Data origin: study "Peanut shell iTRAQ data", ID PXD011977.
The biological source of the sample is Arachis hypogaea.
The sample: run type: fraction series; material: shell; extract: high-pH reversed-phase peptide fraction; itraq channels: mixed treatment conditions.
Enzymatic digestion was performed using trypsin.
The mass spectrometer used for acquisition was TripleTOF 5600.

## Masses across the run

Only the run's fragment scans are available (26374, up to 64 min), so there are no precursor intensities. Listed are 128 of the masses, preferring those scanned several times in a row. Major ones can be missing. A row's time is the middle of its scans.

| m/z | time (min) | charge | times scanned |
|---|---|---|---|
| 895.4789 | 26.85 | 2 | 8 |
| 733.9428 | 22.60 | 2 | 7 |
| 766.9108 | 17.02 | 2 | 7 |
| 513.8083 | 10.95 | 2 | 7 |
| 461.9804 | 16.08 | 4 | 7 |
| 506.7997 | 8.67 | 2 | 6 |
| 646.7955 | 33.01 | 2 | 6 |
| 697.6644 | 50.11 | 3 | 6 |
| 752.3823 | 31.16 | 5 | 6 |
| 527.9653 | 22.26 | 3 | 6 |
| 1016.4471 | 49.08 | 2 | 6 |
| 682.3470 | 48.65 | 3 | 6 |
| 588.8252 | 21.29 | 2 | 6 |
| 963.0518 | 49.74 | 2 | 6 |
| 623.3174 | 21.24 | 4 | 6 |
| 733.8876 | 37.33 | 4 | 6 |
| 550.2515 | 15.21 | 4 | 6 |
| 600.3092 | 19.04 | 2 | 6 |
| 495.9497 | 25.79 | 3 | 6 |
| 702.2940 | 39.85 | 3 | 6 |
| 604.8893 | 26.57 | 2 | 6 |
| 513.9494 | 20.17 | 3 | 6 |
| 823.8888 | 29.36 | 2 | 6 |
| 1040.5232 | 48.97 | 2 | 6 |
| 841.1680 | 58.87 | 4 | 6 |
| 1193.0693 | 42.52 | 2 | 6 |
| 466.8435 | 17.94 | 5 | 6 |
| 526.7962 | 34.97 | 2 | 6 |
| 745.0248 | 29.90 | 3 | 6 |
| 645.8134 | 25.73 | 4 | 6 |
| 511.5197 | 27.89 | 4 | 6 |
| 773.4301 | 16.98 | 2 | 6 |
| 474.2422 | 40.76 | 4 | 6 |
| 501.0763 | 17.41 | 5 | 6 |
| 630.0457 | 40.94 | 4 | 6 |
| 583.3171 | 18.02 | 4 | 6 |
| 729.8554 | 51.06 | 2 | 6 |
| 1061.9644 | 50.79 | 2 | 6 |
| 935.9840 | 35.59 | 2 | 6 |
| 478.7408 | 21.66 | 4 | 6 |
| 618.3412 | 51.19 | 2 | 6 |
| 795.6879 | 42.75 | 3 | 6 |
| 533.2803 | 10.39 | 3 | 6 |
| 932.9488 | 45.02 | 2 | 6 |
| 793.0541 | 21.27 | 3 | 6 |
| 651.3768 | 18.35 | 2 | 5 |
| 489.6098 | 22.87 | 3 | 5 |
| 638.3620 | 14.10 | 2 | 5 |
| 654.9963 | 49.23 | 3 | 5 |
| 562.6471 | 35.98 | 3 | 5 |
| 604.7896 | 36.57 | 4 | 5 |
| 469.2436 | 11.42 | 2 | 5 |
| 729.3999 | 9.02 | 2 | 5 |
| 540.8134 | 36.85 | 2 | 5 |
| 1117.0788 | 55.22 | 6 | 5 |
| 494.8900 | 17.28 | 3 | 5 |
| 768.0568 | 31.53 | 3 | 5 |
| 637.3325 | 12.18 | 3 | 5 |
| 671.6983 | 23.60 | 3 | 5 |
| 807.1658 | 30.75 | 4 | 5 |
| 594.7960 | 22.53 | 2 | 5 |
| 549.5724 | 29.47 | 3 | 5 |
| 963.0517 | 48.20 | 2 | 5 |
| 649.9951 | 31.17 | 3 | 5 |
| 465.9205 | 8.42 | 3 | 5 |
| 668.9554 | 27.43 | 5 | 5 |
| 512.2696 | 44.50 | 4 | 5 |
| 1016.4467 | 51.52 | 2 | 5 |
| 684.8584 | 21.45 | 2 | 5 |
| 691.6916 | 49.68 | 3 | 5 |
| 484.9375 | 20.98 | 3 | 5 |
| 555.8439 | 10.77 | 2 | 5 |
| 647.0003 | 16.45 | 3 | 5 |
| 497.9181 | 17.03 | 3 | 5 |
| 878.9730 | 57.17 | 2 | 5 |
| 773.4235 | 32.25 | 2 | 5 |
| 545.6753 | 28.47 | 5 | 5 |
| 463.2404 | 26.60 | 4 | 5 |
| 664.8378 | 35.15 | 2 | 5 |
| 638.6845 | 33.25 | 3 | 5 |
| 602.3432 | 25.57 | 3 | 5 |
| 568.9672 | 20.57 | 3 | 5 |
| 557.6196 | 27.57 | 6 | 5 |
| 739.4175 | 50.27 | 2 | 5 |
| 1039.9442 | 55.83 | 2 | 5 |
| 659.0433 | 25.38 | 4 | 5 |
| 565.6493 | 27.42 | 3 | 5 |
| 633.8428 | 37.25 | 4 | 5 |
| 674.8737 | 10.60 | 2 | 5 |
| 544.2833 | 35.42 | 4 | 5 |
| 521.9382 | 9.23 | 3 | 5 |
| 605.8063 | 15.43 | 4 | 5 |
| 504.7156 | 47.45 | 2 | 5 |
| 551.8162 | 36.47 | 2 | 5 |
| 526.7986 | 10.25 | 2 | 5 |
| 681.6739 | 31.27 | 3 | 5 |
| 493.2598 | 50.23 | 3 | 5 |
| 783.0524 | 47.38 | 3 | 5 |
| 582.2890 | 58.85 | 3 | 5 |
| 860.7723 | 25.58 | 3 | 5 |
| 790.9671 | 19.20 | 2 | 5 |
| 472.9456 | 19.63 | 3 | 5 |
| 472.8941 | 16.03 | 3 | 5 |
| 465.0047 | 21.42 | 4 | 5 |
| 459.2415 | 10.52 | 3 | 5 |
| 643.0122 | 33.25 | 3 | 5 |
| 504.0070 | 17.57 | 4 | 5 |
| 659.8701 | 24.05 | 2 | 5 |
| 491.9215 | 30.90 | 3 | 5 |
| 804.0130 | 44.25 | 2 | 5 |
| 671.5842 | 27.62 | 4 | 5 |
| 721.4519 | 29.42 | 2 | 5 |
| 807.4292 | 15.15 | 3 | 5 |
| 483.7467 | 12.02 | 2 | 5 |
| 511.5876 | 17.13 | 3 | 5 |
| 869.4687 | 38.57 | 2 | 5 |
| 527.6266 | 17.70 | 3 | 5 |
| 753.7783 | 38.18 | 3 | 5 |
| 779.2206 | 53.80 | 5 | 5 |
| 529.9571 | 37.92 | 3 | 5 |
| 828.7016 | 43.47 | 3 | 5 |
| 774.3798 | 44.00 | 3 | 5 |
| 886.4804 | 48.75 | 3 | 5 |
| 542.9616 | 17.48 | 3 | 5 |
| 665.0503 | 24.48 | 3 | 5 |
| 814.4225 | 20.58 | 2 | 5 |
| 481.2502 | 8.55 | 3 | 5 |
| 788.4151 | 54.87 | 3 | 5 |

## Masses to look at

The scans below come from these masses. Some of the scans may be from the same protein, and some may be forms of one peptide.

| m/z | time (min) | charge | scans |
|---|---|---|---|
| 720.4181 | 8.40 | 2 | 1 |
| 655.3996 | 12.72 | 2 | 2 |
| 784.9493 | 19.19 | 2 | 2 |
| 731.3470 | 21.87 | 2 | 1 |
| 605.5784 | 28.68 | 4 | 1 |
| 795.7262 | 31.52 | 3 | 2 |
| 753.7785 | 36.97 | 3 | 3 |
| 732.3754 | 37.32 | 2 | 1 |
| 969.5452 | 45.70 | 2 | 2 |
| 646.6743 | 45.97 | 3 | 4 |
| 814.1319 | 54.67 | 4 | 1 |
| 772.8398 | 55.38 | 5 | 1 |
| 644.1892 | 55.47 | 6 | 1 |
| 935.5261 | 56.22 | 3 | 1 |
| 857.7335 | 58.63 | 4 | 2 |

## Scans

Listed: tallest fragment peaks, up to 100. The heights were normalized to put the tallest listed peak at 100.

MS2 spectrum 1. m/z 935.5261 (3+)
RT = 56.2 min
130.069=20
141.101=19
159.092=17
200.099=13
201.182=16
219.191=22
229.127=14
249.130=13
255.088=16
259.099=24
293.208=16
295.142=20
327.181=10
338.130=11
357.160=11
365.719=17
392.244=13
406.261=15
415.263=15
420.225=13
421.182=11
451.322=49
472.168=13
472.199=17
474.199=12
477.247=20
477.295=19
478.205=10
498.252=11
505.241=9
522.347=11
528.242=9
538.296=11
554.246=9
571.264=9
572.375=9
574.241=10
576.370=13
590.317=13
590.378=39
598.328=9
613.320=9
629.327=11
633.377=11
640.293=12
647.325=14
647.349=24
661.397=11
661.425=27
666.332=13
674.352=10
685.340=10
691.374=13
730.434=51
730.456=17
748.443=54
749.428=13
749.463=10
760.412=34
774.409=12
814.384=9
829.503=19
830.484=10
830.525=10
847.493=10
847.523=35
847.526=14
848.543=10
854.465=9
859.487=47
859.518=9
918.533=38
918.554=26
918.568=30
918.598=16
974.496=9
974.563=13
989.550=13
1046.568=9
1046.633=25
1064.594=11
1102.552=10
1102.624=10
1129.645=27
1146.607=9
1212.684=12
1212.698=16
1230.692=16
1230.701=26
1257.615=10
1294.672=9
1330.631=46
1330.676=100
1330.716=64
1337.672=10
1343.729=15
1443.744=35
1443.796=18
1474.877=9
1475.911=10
Peak identities: y4 (420.225); y5 (477.247); y6 (590.317); y7 (647.349); y9 (859.487); y13 (1330.676); y14 (1443.744); b1 (406.261); b2 (477.295); b3 (590.378); b4 (661.425); b5 (748.443); b6 (847.523); b7 (918.554); b8 (1046.633); b12 (1474.877); y2-NH3 (229.127); y7-H2O (629.327); b3-H2O (572.375); b5-H2O (730.434); b6-H2O (829.503); b9-H2O (1129.645); b10-H2O (1230.701); int(PMQ) (357.160); int(MQDV) (474.199)
Match: [iTRAQ8plex]-TALASVAQTTIIPMQDVLGLGSSAR
Match probability: 0.99
Runners-up: none close

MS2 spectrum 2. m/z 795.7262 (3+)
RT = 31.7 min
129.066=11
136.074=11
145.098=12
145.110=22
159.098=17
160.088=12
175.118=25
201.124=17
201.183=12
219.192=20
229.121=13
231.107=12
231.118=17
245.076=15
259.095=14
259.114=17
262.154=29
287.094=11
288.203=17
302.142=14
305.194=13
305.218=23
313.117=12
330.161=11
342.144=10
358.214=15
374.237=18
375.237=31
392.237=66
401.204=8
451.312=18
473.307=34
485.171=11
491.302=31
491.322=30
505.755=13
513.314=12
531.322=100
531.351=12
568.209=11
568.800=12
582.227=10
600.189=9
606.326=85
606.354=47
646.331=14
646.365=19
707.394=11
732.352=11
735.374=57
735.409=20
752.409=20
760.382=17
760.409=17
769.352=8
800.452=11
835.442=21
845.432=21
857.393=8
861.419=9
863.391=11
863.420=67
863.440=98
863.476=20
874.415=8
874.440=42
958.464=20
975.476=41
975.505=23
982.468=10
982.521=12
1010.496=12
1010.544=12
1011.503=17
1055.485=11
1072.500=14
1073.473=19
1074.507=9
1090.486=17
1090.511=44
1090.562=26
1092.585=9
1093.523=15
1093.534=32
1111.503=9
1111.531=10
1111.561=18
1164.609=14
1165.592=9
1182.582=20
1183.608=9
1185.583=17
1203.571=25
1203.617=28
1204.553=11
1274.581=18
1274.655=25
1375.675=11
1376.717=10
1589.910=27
Peak identities: y1 (175.118); y2 (262.154); y3 (375.237); y5 (531.322); y7 (760.382); y8 (874.440); y9 (975.476); y10 (1090.511); y11 (1203.617); y12 (1274.655); y13 (1375.675); b1 (392.237); b2 (491.322); b4 (735.374); b5 (863.440); b6 (1010.496); b7 (1111.561); b8 (1182.582); y3-NH3 (358.214); y5-H2O (513.314); y9-NH3 (958.464); y10-H2O (1072.500); y10-NH3 (1073.473); y11-H2O (1185.583); b2-H2O (473.307); b5-H2O (845.432); b7-H2O (1093.534); a5 (835.442); int(LS) (201.124); int(DE) (245.076); int(TALD) (401.204)
Match: [iTRAQ8plex]-SVDEQFTALDTNNDGVLSR
Match probability: 0.99
Runners-up: none close

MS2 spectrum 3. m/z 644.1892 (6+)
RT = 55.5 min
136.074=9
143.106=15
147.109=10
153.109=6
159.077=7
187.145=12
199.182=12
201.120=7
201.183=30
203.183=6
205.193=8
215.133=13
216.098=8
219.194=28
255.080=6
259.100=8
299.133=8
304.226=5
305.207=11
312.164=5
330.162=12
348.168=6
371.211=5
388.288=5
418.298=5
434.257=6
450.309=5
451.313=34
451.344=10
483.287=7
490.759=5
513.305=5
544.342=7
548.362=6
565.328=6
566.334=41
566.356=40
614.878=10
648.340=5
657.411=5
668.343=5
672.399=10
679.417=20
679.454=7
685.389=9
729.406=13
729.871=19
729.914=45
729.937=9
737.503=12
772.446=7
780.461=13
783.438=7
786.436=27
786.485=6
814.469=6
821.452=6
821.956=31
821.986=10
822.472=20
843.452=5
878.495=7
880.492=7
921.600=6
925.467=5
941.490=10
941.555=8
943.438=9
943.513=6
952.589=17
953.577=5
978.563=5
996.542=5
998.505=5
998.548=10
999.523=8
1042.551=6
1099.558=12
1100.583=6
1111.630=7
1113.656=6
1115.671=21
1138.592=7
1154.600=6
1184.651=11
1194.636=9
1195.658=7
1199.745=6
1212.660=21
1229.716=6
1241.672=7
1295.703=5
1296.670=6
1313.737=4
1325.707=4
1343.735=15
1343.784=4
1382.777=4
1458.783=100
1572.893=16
Peak identities: y1 (451.313); y2 (566.334); y3 (679.417); y4 (780.461); y16^2 (996.542); b1 (737.503); b3 (952.589); b4 (1115.671); b5^2 (614.878); b6 (1343.784); b6^2 (672.399); b7 (1458.783); b8^2 (786.436); b9^2 (821.956); b10^2 (878.495); y13-NH3^2 (880.492); int(TLD) (330.162); imm(Y) (136.074); whole tag (305.207)
Match: [iTRAQ8plex]-K[iTRAQ8plex]SQYLDDIAILTGGTVIREEVGLTLDK[iTRAQ8plex]
Match probability: 0.90
Runners-up: none close

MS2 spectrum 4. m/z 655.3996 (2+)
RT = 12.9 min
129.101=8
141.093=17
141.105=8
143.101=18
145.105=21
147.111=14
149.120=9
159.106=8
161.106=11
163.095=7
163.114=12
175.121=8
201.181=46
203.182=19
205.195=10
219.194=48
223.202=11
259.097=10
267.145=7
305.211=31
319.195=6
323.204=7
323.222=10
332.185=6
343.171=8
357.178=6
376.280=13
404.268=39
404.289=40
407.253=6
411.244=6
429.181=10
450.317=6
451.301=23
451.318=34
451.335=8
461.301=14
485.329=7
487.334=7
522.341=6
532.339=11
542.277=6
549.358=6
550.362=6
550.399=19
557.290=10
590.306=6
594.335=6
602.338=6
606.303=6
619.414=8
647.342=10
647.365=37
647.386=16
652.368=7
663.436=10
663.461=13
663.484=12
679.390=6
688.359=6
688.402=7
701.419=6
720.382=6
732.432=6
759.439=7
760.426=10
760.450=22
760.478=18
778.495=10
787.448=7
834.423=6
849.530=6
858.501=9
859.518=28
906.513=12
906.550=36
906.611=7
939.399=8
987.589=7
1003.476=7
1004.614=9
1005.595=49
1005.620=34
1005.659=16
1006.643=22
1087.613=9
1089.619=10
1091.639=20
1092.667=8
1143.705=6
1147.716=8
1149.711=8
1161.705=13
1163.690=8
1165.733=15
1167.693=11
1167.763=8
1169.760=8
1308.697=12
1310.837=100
Peak identities: y1 (451.318); y4 (778.495); y5 (849.530); y6 (906.550); b2 (461.301); b3 (532.339); b4 (647.365); b5 (760.450); b6 (859.518); y4-H2O (760.478); a1 (376.280); int(GADI) (357.178); whole tag (305.211)
Match: [iTRAQ8plex]-VGADIVK[iTRAQ8plex]
Match probability: 0.98
Runners-up: none close

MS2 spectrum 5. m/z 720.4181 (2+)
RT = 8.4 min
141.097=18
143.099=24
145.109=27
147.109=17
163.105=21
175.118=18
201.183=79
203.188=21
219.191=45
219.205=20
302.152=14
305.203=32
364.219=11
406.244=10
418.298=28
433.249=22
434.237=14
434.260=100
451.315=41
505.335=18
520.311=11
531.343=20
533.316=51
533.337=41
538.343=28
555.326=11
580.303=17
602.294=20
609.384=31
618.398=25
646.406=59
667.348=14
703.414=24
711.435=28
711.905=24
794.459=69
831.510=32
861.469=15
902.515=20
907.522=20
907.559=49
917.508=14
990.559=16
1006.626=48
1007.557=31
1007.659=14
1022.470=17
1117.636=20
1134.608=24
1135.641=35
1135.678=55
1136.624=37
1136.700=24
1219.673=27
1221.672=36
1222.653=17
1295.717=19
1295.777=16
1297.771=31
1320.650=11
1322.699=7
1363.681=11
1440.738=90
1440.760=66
Peak identities: y1 (451.315); y2 (538.343); y3 (609.384); y5 (794.459); y6 (907.559); y7 (1006.626); b1 (434.260); b2 (533.316); b3 (646.406); b4 (703.414); b6 (902.515); a2 (505.335); a3 (618.398); prec-H2O^2 (711.435)
Match: [iTRAQ8plex]-EVLGQASK[iTRAQ8plex]
Match probability: 0.98
Runners-up: none close

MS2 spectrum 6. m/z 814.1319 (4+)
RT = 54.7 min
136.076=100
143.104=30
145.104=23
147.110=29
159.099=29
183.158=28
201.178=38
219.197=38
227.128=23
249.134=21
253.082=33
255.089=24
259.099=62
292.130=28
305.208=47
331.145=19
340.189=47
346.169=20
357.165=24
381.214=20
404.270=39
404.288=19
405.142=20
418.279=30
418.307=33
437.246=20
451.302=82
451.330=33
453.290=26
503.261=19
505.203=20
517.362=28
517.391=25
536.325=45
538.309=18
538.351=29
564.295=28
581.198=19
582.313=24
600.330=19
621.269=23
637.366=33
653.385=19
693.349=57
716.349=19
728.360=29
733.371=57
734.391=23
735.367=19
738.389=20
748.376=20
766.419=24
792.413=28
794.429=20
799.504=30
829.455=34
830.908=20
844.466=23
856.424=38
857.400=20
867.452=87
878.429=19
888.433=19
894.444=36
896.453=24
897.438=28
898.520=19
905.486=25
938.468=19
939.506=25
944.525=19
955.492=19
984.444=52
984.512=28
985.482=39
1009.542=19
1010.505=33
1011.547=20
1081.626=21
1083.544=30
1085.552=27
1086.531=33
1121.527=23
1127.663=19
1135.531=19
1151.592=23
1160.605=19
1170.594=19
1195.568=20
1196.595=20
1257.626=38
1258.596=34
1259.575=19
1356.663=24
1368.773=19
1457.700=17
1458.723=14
Peak identities: y4 (536.325); y5 (637.366); y6 (766.419); y7 (867.452); y9 (1085.552); y11 (1257.626); y12 (1356.663); y13 (1457.700); y21^2 (1135.531); b1 (404.288); b3 (693.349); b4 (856.424); b6 (1083.544); b7 (1170.594); int(GSF) (292.130); int(C[Carbamidomethyl]EYQ) (581.198); imm(Y) (136.076)
Match: [iTRAQ8plex]-VC[Carbamidomethyl]EYQVSYGDGSFTVGDFATETLTFR
Match probability: 0.99
Runners-up: none close

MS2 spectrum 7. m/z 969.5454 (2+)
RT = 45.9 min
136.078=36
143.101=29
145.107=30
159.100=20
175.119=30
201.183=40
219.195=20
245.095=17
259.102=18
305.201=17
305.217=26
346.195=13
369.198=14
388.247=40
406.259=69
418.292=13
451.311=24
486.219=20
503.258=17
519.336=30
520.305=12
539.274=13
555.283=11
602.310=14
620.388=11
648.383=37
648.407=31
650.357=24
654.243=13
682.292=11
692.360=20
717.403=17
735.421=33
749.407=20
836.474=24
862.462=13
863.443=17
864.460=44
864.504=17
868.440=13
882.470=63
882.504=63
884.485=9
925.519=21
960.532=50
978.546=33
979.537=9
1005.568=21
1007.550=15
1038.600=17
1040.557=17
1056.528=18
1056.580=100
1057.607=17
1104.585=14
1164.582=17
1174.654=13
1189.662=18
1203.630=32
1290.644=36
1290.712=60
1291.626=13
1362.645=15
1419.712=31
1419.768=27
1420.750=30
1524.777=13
Peak identities: y1 (175.119); y5 (503.258); y7 (749.407); y8 (862.462); y10 (1056.580); y11 (1203.630); y13 (1419.712); b1 (406.259); b2 (519.336); b3 (648.383); b4 (735.421); b5 (882.504); b6 (979.537); b8 (1189.662); b4-H2O (717.403); b5-H2O (864.460); a3 (620.388); prec-H2O^2 (960.532)
Match: [iTRAQ8plex]-TIESFPPIVFAGEAR
Match probability: 0.99
Runners-up: none close

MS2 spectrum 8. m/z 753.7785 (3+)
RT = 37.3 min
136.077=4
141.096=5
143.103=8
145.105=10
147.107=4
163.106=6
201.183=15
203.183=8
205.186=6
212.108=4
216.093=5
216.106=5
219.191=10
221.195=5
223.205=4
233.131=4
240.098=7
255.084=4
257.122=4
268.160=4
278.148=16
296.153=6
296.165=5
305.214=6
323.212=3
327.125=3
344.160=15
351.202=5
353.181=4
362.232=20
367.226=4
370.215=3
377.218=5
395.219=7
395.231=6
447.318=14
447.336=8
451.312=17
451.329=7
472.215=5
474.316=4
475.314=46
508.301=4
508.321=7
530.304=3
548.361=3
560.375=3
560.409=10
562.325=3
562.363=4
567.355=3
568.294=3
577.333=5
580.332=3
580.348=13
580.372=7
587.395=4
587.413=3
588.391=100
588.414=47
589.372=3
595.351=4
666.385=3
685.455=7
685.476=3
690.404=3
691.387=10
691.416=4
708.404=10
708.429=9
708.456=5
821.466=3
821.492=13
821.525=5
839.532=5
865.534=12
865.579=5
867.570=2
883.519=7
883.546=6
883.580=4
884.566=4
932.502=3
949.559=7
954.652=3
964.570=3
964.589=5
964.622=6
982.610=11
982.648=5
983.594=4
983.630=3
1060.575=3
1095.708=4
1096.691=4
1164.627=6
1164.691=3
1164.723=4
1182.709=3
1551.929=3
Peak identities: y1 (451.312); y2 (580.372); y3 (708.429); y4 (821.492); y5 (949.559); y7 (1164.627); b1 (362.232); b2 (475.314); b3 (588.391); b4 (685.455); b6 (883.546); b7 (982.610); b8 (1095.708); b9 (1182.709); b12 (1551.929); y3-H2O (690.404); y3-NH3 (691.387); y6-NH3 (1060.575); y6-H2O^2 (530.304); b6-H2O (865.534); b7-H2O (964.622); b9-H2O (1164.723); a2 (447.318); a3 (560.409); int(QQ) (257.122)
Match: [iTRAQ8plex]-GLLPPTVISQQLQEK[iTRAQ8plex]
Match probability: 0.99
Runners-up: none close

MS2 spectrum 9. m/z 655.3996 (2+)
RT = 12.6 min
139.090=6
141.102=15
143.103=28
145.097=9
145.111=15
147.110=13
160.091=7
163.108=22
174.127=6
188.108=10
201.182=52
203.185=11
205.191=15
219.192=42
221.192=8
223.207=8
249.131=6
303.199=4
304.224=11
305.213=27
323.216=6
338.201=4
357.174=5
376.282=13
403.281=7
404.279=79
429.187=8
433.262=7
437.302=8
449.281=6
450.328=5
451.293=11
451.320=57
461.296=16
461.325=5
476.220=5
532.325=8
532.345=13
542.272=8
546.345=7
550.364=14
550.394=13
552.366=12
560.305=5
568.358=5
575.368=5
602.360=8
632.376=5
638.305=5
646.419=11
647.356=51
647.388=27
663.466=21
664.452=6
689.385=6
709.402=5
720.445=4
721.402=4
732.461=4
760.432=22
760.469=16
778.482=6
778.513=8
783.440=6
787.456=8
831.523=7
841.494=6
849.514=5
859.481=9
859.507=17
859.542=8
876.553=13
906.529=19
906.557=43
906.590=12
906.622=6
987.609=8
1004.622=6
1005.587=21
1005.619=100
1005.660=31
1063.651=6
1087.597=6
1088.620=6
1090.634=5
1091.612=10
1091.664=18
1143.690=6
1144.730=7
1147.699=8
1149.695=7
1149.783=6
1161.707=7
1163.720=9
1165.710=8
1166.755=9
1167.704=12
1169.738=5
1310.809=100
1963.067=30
The same precursor as scan 4 and at about the same time. Recurring here: scan 4's b2, b3, b4, b6, y1, y4 and y6.
Peak identities: y1 (451.320); y2 (550.394); y3 (663.466); y4 (778.513); y6 (906.557); b1 (404.279); b2 (461.296); b3 (532.345); b4 (647.356); b6 (859.507); y5-H2O (831.523); b6-H2O (841.494); a1 (376.282); prec-H2O^2 (646.419); int(GADI) (357.174); whole tag (305.213)
Match: [iTRAQ8plex]-VGADIVK[iTRAQ8plex]
Match probability: 0.98
Runners-up: none close

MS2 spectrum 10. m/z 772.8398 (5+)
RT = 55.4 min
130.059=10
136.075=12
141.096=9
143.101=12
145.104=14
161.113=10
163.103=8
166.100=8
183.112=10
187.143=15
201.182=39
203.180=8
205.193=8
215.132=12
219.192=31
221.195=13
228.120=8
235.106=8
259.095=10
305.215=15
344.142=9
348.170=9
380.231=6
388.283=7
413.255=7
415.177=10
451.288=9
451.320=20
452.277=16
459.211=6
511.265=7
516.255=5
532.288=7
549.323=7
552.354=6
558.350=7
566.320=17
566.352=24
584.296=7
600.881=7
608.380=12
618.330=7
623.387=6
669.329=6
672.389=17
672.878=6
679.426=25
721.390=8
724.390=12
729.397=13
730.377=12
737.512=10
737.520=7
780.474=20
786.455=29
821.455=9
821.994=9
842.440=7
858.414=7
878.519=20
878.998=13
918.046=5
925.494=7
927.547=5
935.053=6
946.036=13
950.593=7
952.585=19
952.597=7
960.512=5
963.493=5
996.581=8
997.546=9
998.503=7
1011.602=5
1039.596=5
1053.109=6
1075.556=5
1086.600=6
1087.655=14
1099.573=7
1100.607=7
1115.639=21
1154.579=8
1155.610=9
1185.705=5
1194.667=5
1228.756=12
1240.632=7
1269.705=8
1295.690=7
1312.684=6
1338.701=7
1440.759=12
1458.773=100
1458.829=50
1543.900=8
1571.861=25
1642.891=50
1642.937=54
The same neutral mass as scan 3, at another charge and at about the same time. The peaks in common include that scan's b1, b3, b6^2, y1, y3 and y4.
Peak identities: y1 (451.320); y2 (566.352); y3 (679.426); y4 (780.474); y6 (950.593); y15^2 (946.036); y16^2 (996.581); y17^2 (1053.109); b1 (737.512); b3 (952.597); b5 (1228.756); b6^2 (672.389); b7 (1458.829); b8 (1571.861); b8^2 (786.455); b9 (1642.937); b10^2 (878.519); b11^2 (935.053); y2-NH3 (549.323); b7-NH3^2 (721.390); a8 (1543.900); imm(Y) (136.075); whole tag (305.215)
Match: [iTRAQ8plex]-K[iTRAQ8plex]SQYLDDIAILTGGTVIREEVGLTLDK[iTRAQ8plex]
Match probability: 0.99
Runners-up: none close

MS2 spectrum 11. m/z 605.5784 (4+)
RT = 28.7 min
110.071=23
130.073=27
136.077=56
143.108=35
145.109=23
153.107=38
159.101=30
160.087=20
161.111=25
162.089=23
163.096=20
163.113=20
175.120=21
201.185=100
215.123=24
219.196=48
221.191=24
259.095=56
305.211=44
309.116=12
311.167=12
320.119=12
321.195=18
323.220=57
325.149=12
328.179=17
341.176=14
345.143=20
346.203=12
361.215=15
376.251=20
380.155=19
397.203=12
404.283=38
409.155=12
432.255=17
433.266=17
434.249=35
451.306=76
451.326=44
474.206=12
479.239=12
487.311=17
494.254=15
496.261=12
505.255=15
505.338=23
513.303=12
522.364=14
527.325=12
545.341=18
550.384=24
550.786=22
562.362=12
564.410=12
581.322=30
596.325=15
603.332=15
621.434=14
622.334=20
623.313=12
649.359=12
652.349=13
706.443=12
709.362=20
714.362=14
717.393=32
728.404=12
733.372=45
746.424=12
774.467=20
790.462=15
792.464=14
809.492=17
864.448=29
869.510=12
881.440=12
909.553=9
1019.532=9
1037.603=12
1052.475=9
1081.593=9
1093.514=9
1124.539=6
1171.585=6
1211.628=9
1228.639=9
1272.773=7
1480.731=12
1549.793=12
Peak identities: y1 (175.120); y3 (361.215); y4 (432.255); y5 (545.341); y7 (717.393); y8 (864.448); b1 (376.251); b5^2 (527.325); b9^2 (728.404); b4-H2O (603.332); whole tag (305.211)
Match: [iTRAQ8plex]-AASSK[iTRAQ8plex]PSSMVFGDLAVSR at M+1
Match probability: 0.90
Runners-up: none close

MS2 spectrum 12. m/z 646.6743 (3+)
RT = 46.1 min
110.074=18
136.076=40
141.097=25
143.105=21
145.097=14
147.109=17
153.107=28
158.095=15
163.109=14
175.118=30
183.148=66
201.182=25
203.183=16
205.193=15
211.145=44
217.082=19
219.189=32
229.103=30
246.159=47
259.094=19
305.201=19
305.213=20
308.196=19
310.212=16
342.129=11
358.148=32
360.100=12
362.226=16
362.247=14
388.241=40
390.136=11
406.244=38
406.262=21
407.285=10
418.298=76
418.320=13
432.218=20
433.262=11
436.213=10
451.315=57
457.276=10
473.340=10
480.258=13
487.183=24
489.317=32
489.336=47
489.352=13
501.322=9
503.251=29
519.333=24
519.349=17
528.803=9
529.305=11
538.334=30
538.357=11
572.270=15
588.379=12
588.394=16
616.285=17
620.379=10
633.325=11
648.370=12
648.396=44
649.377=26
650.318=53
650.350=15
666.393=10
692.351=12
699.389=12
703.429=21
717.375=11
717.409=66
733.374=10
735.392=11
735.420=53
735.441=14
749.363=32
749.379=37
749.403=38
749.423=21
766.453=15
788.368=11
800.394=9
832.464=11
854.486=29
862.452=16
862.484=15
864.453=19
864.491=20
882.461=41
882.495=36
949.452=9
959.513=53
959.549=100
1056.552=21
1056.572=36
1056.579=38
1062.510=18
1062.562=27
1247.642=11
Same neutral mass as scan 7, in a different charge state and at about the same time. Shared peaks include that scan's b2, b3, b4, b5, y1, y5, y7 and y10.
Peak identities: y1 (175.118); y2 (246.159); y4 (432.218); y5 (503.251); y6 (650.318); y7 (749.403); y8 (862.484); y9 (959.513); y10 (1056.579); y10^2 (528.803); b1 (406.262); b2 (519.349); b3 (648.396); b4 (735.420); b5 (882.495); y1-NH3 (158.095); b4-H2O (717.409); b5-H2O (864.491); int(PPI) (308.196); int(PIV) (310.212); whole tag (305.213); y10^2 13C (529.305)
Match: [iTRAQ8plex]-TIESFPPIVFAGEAR
Match probability: 0.99
Runners-up: none close

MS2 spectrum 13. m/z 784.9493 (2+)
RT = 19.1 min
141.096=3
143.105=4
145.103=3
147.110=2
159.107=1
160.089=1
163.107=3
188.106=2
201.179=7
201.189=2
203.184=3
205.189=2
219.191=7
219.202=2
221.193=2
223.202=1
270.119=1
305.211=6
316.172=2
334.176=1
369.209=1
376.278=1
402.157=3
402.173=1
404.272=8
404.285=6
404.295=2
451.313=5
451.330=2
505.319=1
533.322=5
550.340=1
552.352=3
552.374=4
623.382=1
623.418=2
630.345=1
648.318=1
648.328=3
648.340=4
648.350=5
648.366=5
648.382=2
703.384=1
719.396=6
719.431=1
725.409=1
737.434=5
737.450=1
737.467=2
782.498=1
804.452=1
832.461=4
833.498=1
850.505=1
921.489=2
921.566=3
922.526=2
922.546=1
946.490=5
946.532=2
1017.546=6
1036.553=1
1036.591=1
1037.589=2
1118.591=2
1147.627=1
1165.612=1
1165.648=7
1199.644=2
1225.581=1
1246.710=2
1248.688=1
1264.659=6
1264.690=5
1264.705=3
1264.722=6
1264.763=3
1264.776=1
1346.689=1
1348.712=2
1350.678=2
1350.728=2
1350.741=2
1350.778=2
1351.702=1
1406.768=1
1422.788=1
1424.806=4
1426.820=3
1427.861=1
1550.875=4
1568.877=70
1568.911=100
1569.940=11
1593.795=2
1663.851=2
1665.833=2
Peak identities: y1 (451.313); y2 (552.374); y4 (737.450); y6 (921.566); y7 (1036.591); y8 (1165.648); b1 (404.285); b2 (533.322); b3 (648.350); b4 (719.396); b5 (832.461); b6 (946.532); b7 (1017.546); b8 (1118.591); y4-H2O (719.431); y5-NH3 (833.498); y8-H2O (1147.627); b3-H2O (630.345); a2 (505.319); prec (1568.911); whole tag (305.211)
Match: [iTRAQ8plex]-VEDALNATK[iTRAQ8plex]
Match probability: 0.90
Runners-up: none close

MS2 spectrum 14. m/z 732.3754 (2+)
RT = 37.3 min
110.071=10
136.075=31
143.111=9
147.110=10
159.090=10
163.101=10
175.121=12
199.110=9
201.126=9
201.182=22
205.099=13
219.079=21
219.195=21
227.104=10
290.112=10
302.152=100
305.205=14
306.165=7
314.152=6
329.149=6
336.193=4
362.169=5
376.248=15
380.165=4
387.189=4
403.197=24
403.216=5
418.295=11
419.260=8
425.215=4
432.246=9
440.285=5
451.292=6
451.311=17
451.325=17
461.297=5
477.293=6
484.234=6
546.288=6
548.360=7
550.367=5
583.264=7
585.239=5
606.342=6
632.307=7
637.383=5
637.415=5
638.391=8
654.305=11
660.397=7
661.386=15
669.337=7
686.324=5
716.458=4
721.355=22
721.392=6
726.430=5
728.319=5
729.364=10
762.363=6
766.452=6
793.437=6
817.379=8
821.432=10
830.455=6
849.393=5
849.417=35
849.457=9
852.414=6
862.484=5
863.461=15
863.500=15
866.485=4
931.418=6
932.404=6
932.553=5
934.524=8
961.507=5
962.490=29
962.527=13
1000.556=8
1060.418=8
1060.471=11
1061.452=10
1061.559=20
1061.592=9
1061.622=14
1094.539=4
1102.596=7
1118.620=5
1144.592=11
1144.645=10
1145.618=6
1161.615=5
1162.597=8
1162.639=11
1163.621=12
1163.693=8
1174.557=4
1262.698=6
Peak identities: y1 (205.099); y2 (302.152); y3 (403.197); b1 (376.248); b2 (477.293); b3 (606.342); b4 (721.355); b5 (849.417); b6 (962.527); b7 (1061.592); b8 (1162.639); b8-NH3 (1145.618); a5 (821.432); a6 (934.524); imm(W) (159.090)
Match: [iTRAQ8plex]-ATEDQLVTPW
Match probability: 0.99
Runners-up: none close

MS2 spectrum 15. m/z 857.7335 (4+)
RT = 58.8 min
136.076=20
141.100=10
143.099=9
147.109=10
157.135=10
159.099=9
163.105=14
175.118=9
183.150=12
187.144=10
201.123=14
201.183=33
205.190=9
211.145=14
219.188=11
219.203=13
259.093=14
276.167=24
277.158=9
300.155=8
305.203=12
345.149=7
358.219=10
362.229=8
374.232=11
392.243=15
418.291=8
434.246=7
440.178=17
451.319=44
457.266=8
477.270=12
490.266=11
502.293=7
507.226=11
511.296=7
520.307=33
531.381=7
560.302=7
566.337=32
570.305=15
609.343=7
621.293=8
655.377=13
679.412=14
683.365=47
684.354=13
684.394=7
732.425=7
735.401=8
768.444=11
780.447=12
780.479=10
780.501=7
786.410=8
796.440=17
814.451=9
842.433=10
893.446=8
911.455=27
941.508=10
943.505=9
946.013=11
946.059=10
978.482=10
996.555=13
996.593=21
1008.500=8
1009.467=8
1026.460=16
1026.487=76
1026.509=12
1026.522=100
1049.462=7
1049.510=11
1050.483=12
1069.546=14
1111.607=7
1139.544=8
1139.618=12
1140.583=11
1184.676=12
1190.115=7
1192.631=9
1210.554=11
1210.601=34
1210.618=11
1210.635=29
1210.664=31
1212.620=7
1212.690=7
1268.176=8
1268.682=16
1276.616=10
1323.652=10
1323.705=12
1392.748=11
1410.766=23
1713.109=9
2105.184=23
Relative to scan 3, this peptide measures about 432.19 Da lighter. Recurring here: scan 3's y1, y2, y4 and y16^2.
Peak identities: y1 (451.319); y2 (566.337); y4 (780.479); y10^2 (732.425); y15^2 (946.059); y16^2 (996.555); y17 (2105.184); b1 (392.243); b2 (520.307); b3 (683.365); b4 (796.440); b6 (1026.509); b8 (1210.618); b9 (1323.705); b21^2 (1268.176); y11-NH3^2 (780.447); b2-H2O (502.293); b6-H2O (1008.500); b6-NH3 (1009.467); b8-H2O (1192.631); a3 (655.377); int(DIA) (300.155); imm(Y) (136.076); b21^2 13C (1268.682)
Match: [iTRAQ8plex]-SQYLDDIAILTGGTVIREEVGLTLDK[iTRAQ8plex]
Match probability: 0.99
Runners-up: none close

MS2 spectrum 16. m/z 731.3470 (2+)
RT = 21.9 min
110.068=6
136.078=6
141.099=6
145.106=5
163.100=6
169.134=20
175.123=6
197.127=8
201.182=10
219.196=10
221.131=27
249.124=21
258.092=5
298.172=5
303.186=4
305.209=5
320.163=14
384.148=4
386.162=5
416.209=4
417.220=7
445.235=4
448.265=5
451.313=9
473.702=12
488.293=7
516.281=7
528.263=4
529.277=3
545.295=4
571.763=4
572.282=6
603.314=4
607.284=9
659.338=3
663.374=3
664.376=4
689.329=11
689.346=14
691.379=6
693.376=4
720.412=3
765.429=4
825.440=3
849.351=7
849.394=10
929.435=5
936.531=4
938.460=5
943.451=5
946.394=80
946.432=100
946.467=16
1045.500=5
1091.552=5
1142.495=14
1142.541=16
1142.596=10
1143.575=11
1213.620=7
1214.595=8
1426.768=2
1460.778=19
Peak identities: y1 (175.123); y4 (545.295); y6 (689.346); y8 (946.432); y9 (1045.500); y10 (1142.541); y11^2 (607.284); b2 (249.124); b3 (320.163); b4 (417.220); b5 (516.281); y4-NH3 (528.263); a2 (221.131); a5 (488.293)
Match: TFAPVPC[Carbamidomethyl]GSPLC[Carbamidomethyl]R
Match probability: 0.99
Runners-up: none close

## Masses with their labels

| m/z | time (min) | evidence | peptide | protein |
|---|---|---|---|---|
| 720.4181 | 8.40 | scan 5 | [iTRAQ8plex]-EVLGQASK[iTRAQ8plex] | RuBisCO large subunit-binding protein subunit beta (A0A445CHG7) |
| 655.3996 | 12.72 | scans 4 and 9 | [iTRAQ8plex]-VGADIVK[iTRAQ8plex] | RuBisCO large subunit-binding protein subunit beta (A0A445CHG7) |
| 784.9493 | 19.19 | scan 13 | [iTRAQ8plex]-VEDALNATK[iTRAQ8plex] | RuBisCO large subunit-binding protein subunit beta (A0A445CHG7) |
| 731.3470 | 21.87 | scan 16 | TFAPVPC[Carbamidomethyl]GSPLC[Carbamidomethyl]R | Peptidase A1 domain-containing protein (A0A445C1N1) |
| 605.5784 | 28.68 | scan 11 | [iTRAQ8plex]-AASSK[iTRAQ8plex]PSSMVFGDLAVSR at M+1 | Peptidase A1 domain-containing protein (A0A445C1N1) |
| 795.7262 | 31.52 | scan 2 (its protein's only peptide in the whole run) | [iTRAQ8plex]-SVDEQFTALDTNNDGVLSR | EF-hand domain-containing protein (A0A445EUE7) (rests on one peptide) |
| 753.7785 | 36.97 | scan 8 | [iTRAQ8plex]-GLLPPTVISQQLQEK[iTRAQ8plex] | a variant or close relative of Malic enzyme (A0A445D2W2) |
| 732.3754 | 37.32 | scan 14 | [iTRAQ8plex]-ATEDQLVTPW | Malic enzyme (A0A445D2W2) |
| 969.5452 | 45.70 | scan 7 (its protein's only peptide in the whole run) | [iTRAQ8plex]-TIESFPPIVFAGEAR | Phospho-2-dehydro-3-deoxyheptonate aldolase (A0A444X0M0) (rests on one peptide) |
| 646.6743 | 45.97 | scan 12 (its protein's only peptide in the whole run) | [iTRAQ8plex]-TIESFPPIVFAGEAR | Phospho-2-dehydro-3-deoxyheptonate aldolase (A0A444X0M0) (rests on one peptide) |
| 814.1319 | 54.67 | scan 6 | [iTRAQ8plex]-VC[Carbamidomethyl]EYQVSYGDGSFTVGDFATETLTFR | Peptidase A1 domain-containing protein (A0A445C1N1) |
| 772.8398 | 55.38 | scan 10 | [iTRAQ8plex]-K[iTRAQ8plex]SQYLDDIAILTGGTVIREEVGLTLDK[iTRAQ8plex] | RuBisCO large subunit-binding protein subunit beta (A0A445CHG7) |
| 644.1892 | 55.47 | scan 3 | [iTRAQ8plex]-K[iTRAQ8plex]SQYLDDIAILTGGTVIREEVGLTLDK[iTRAQ8plex] | RuBisCO large subunit-binding protein subunit beta (A0A445CHG7) |
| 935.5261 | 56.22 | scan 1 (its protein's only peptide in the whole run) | [iTRAQ8plex]-TALASVAQTTIIPMQDVLGLGSSAR | 4-alpha-glucanotransferase (A0A445B5M7) (rests on one peptide) |
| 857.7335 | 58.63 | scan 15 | [iTRAQ8plex]-SQYLDDIAILTGGTVIREEVGLTLDK[iTRAQ8plex] | RuBisCO large subunit-binding protein subunit beta (A0A445CHG7) |

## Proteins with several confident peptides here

- Scans 3, 4, 5, 9, 10, 13 and 15: 5 peptides of RuBisCO large subunit-binding protein subunit beta (Ahy_A07g036958, A0A445CHG7). These scans cover residues 341-367, 371-378, 452-460 and 496-502 of its 602 residues.
- Scans 6, 11 and 16: 3 peptides of Peptidase A1 domain-containing protein (Ahy_A08g041108, A0A445C1N1). These scans cover residues 188-200, 213-238 and 294-311 of its 483 residues.
- Scans 8 and 14: 2 peptides of Malic enzyme (Ahy_A05g023259, A0A445D2W2) or of its close relatives.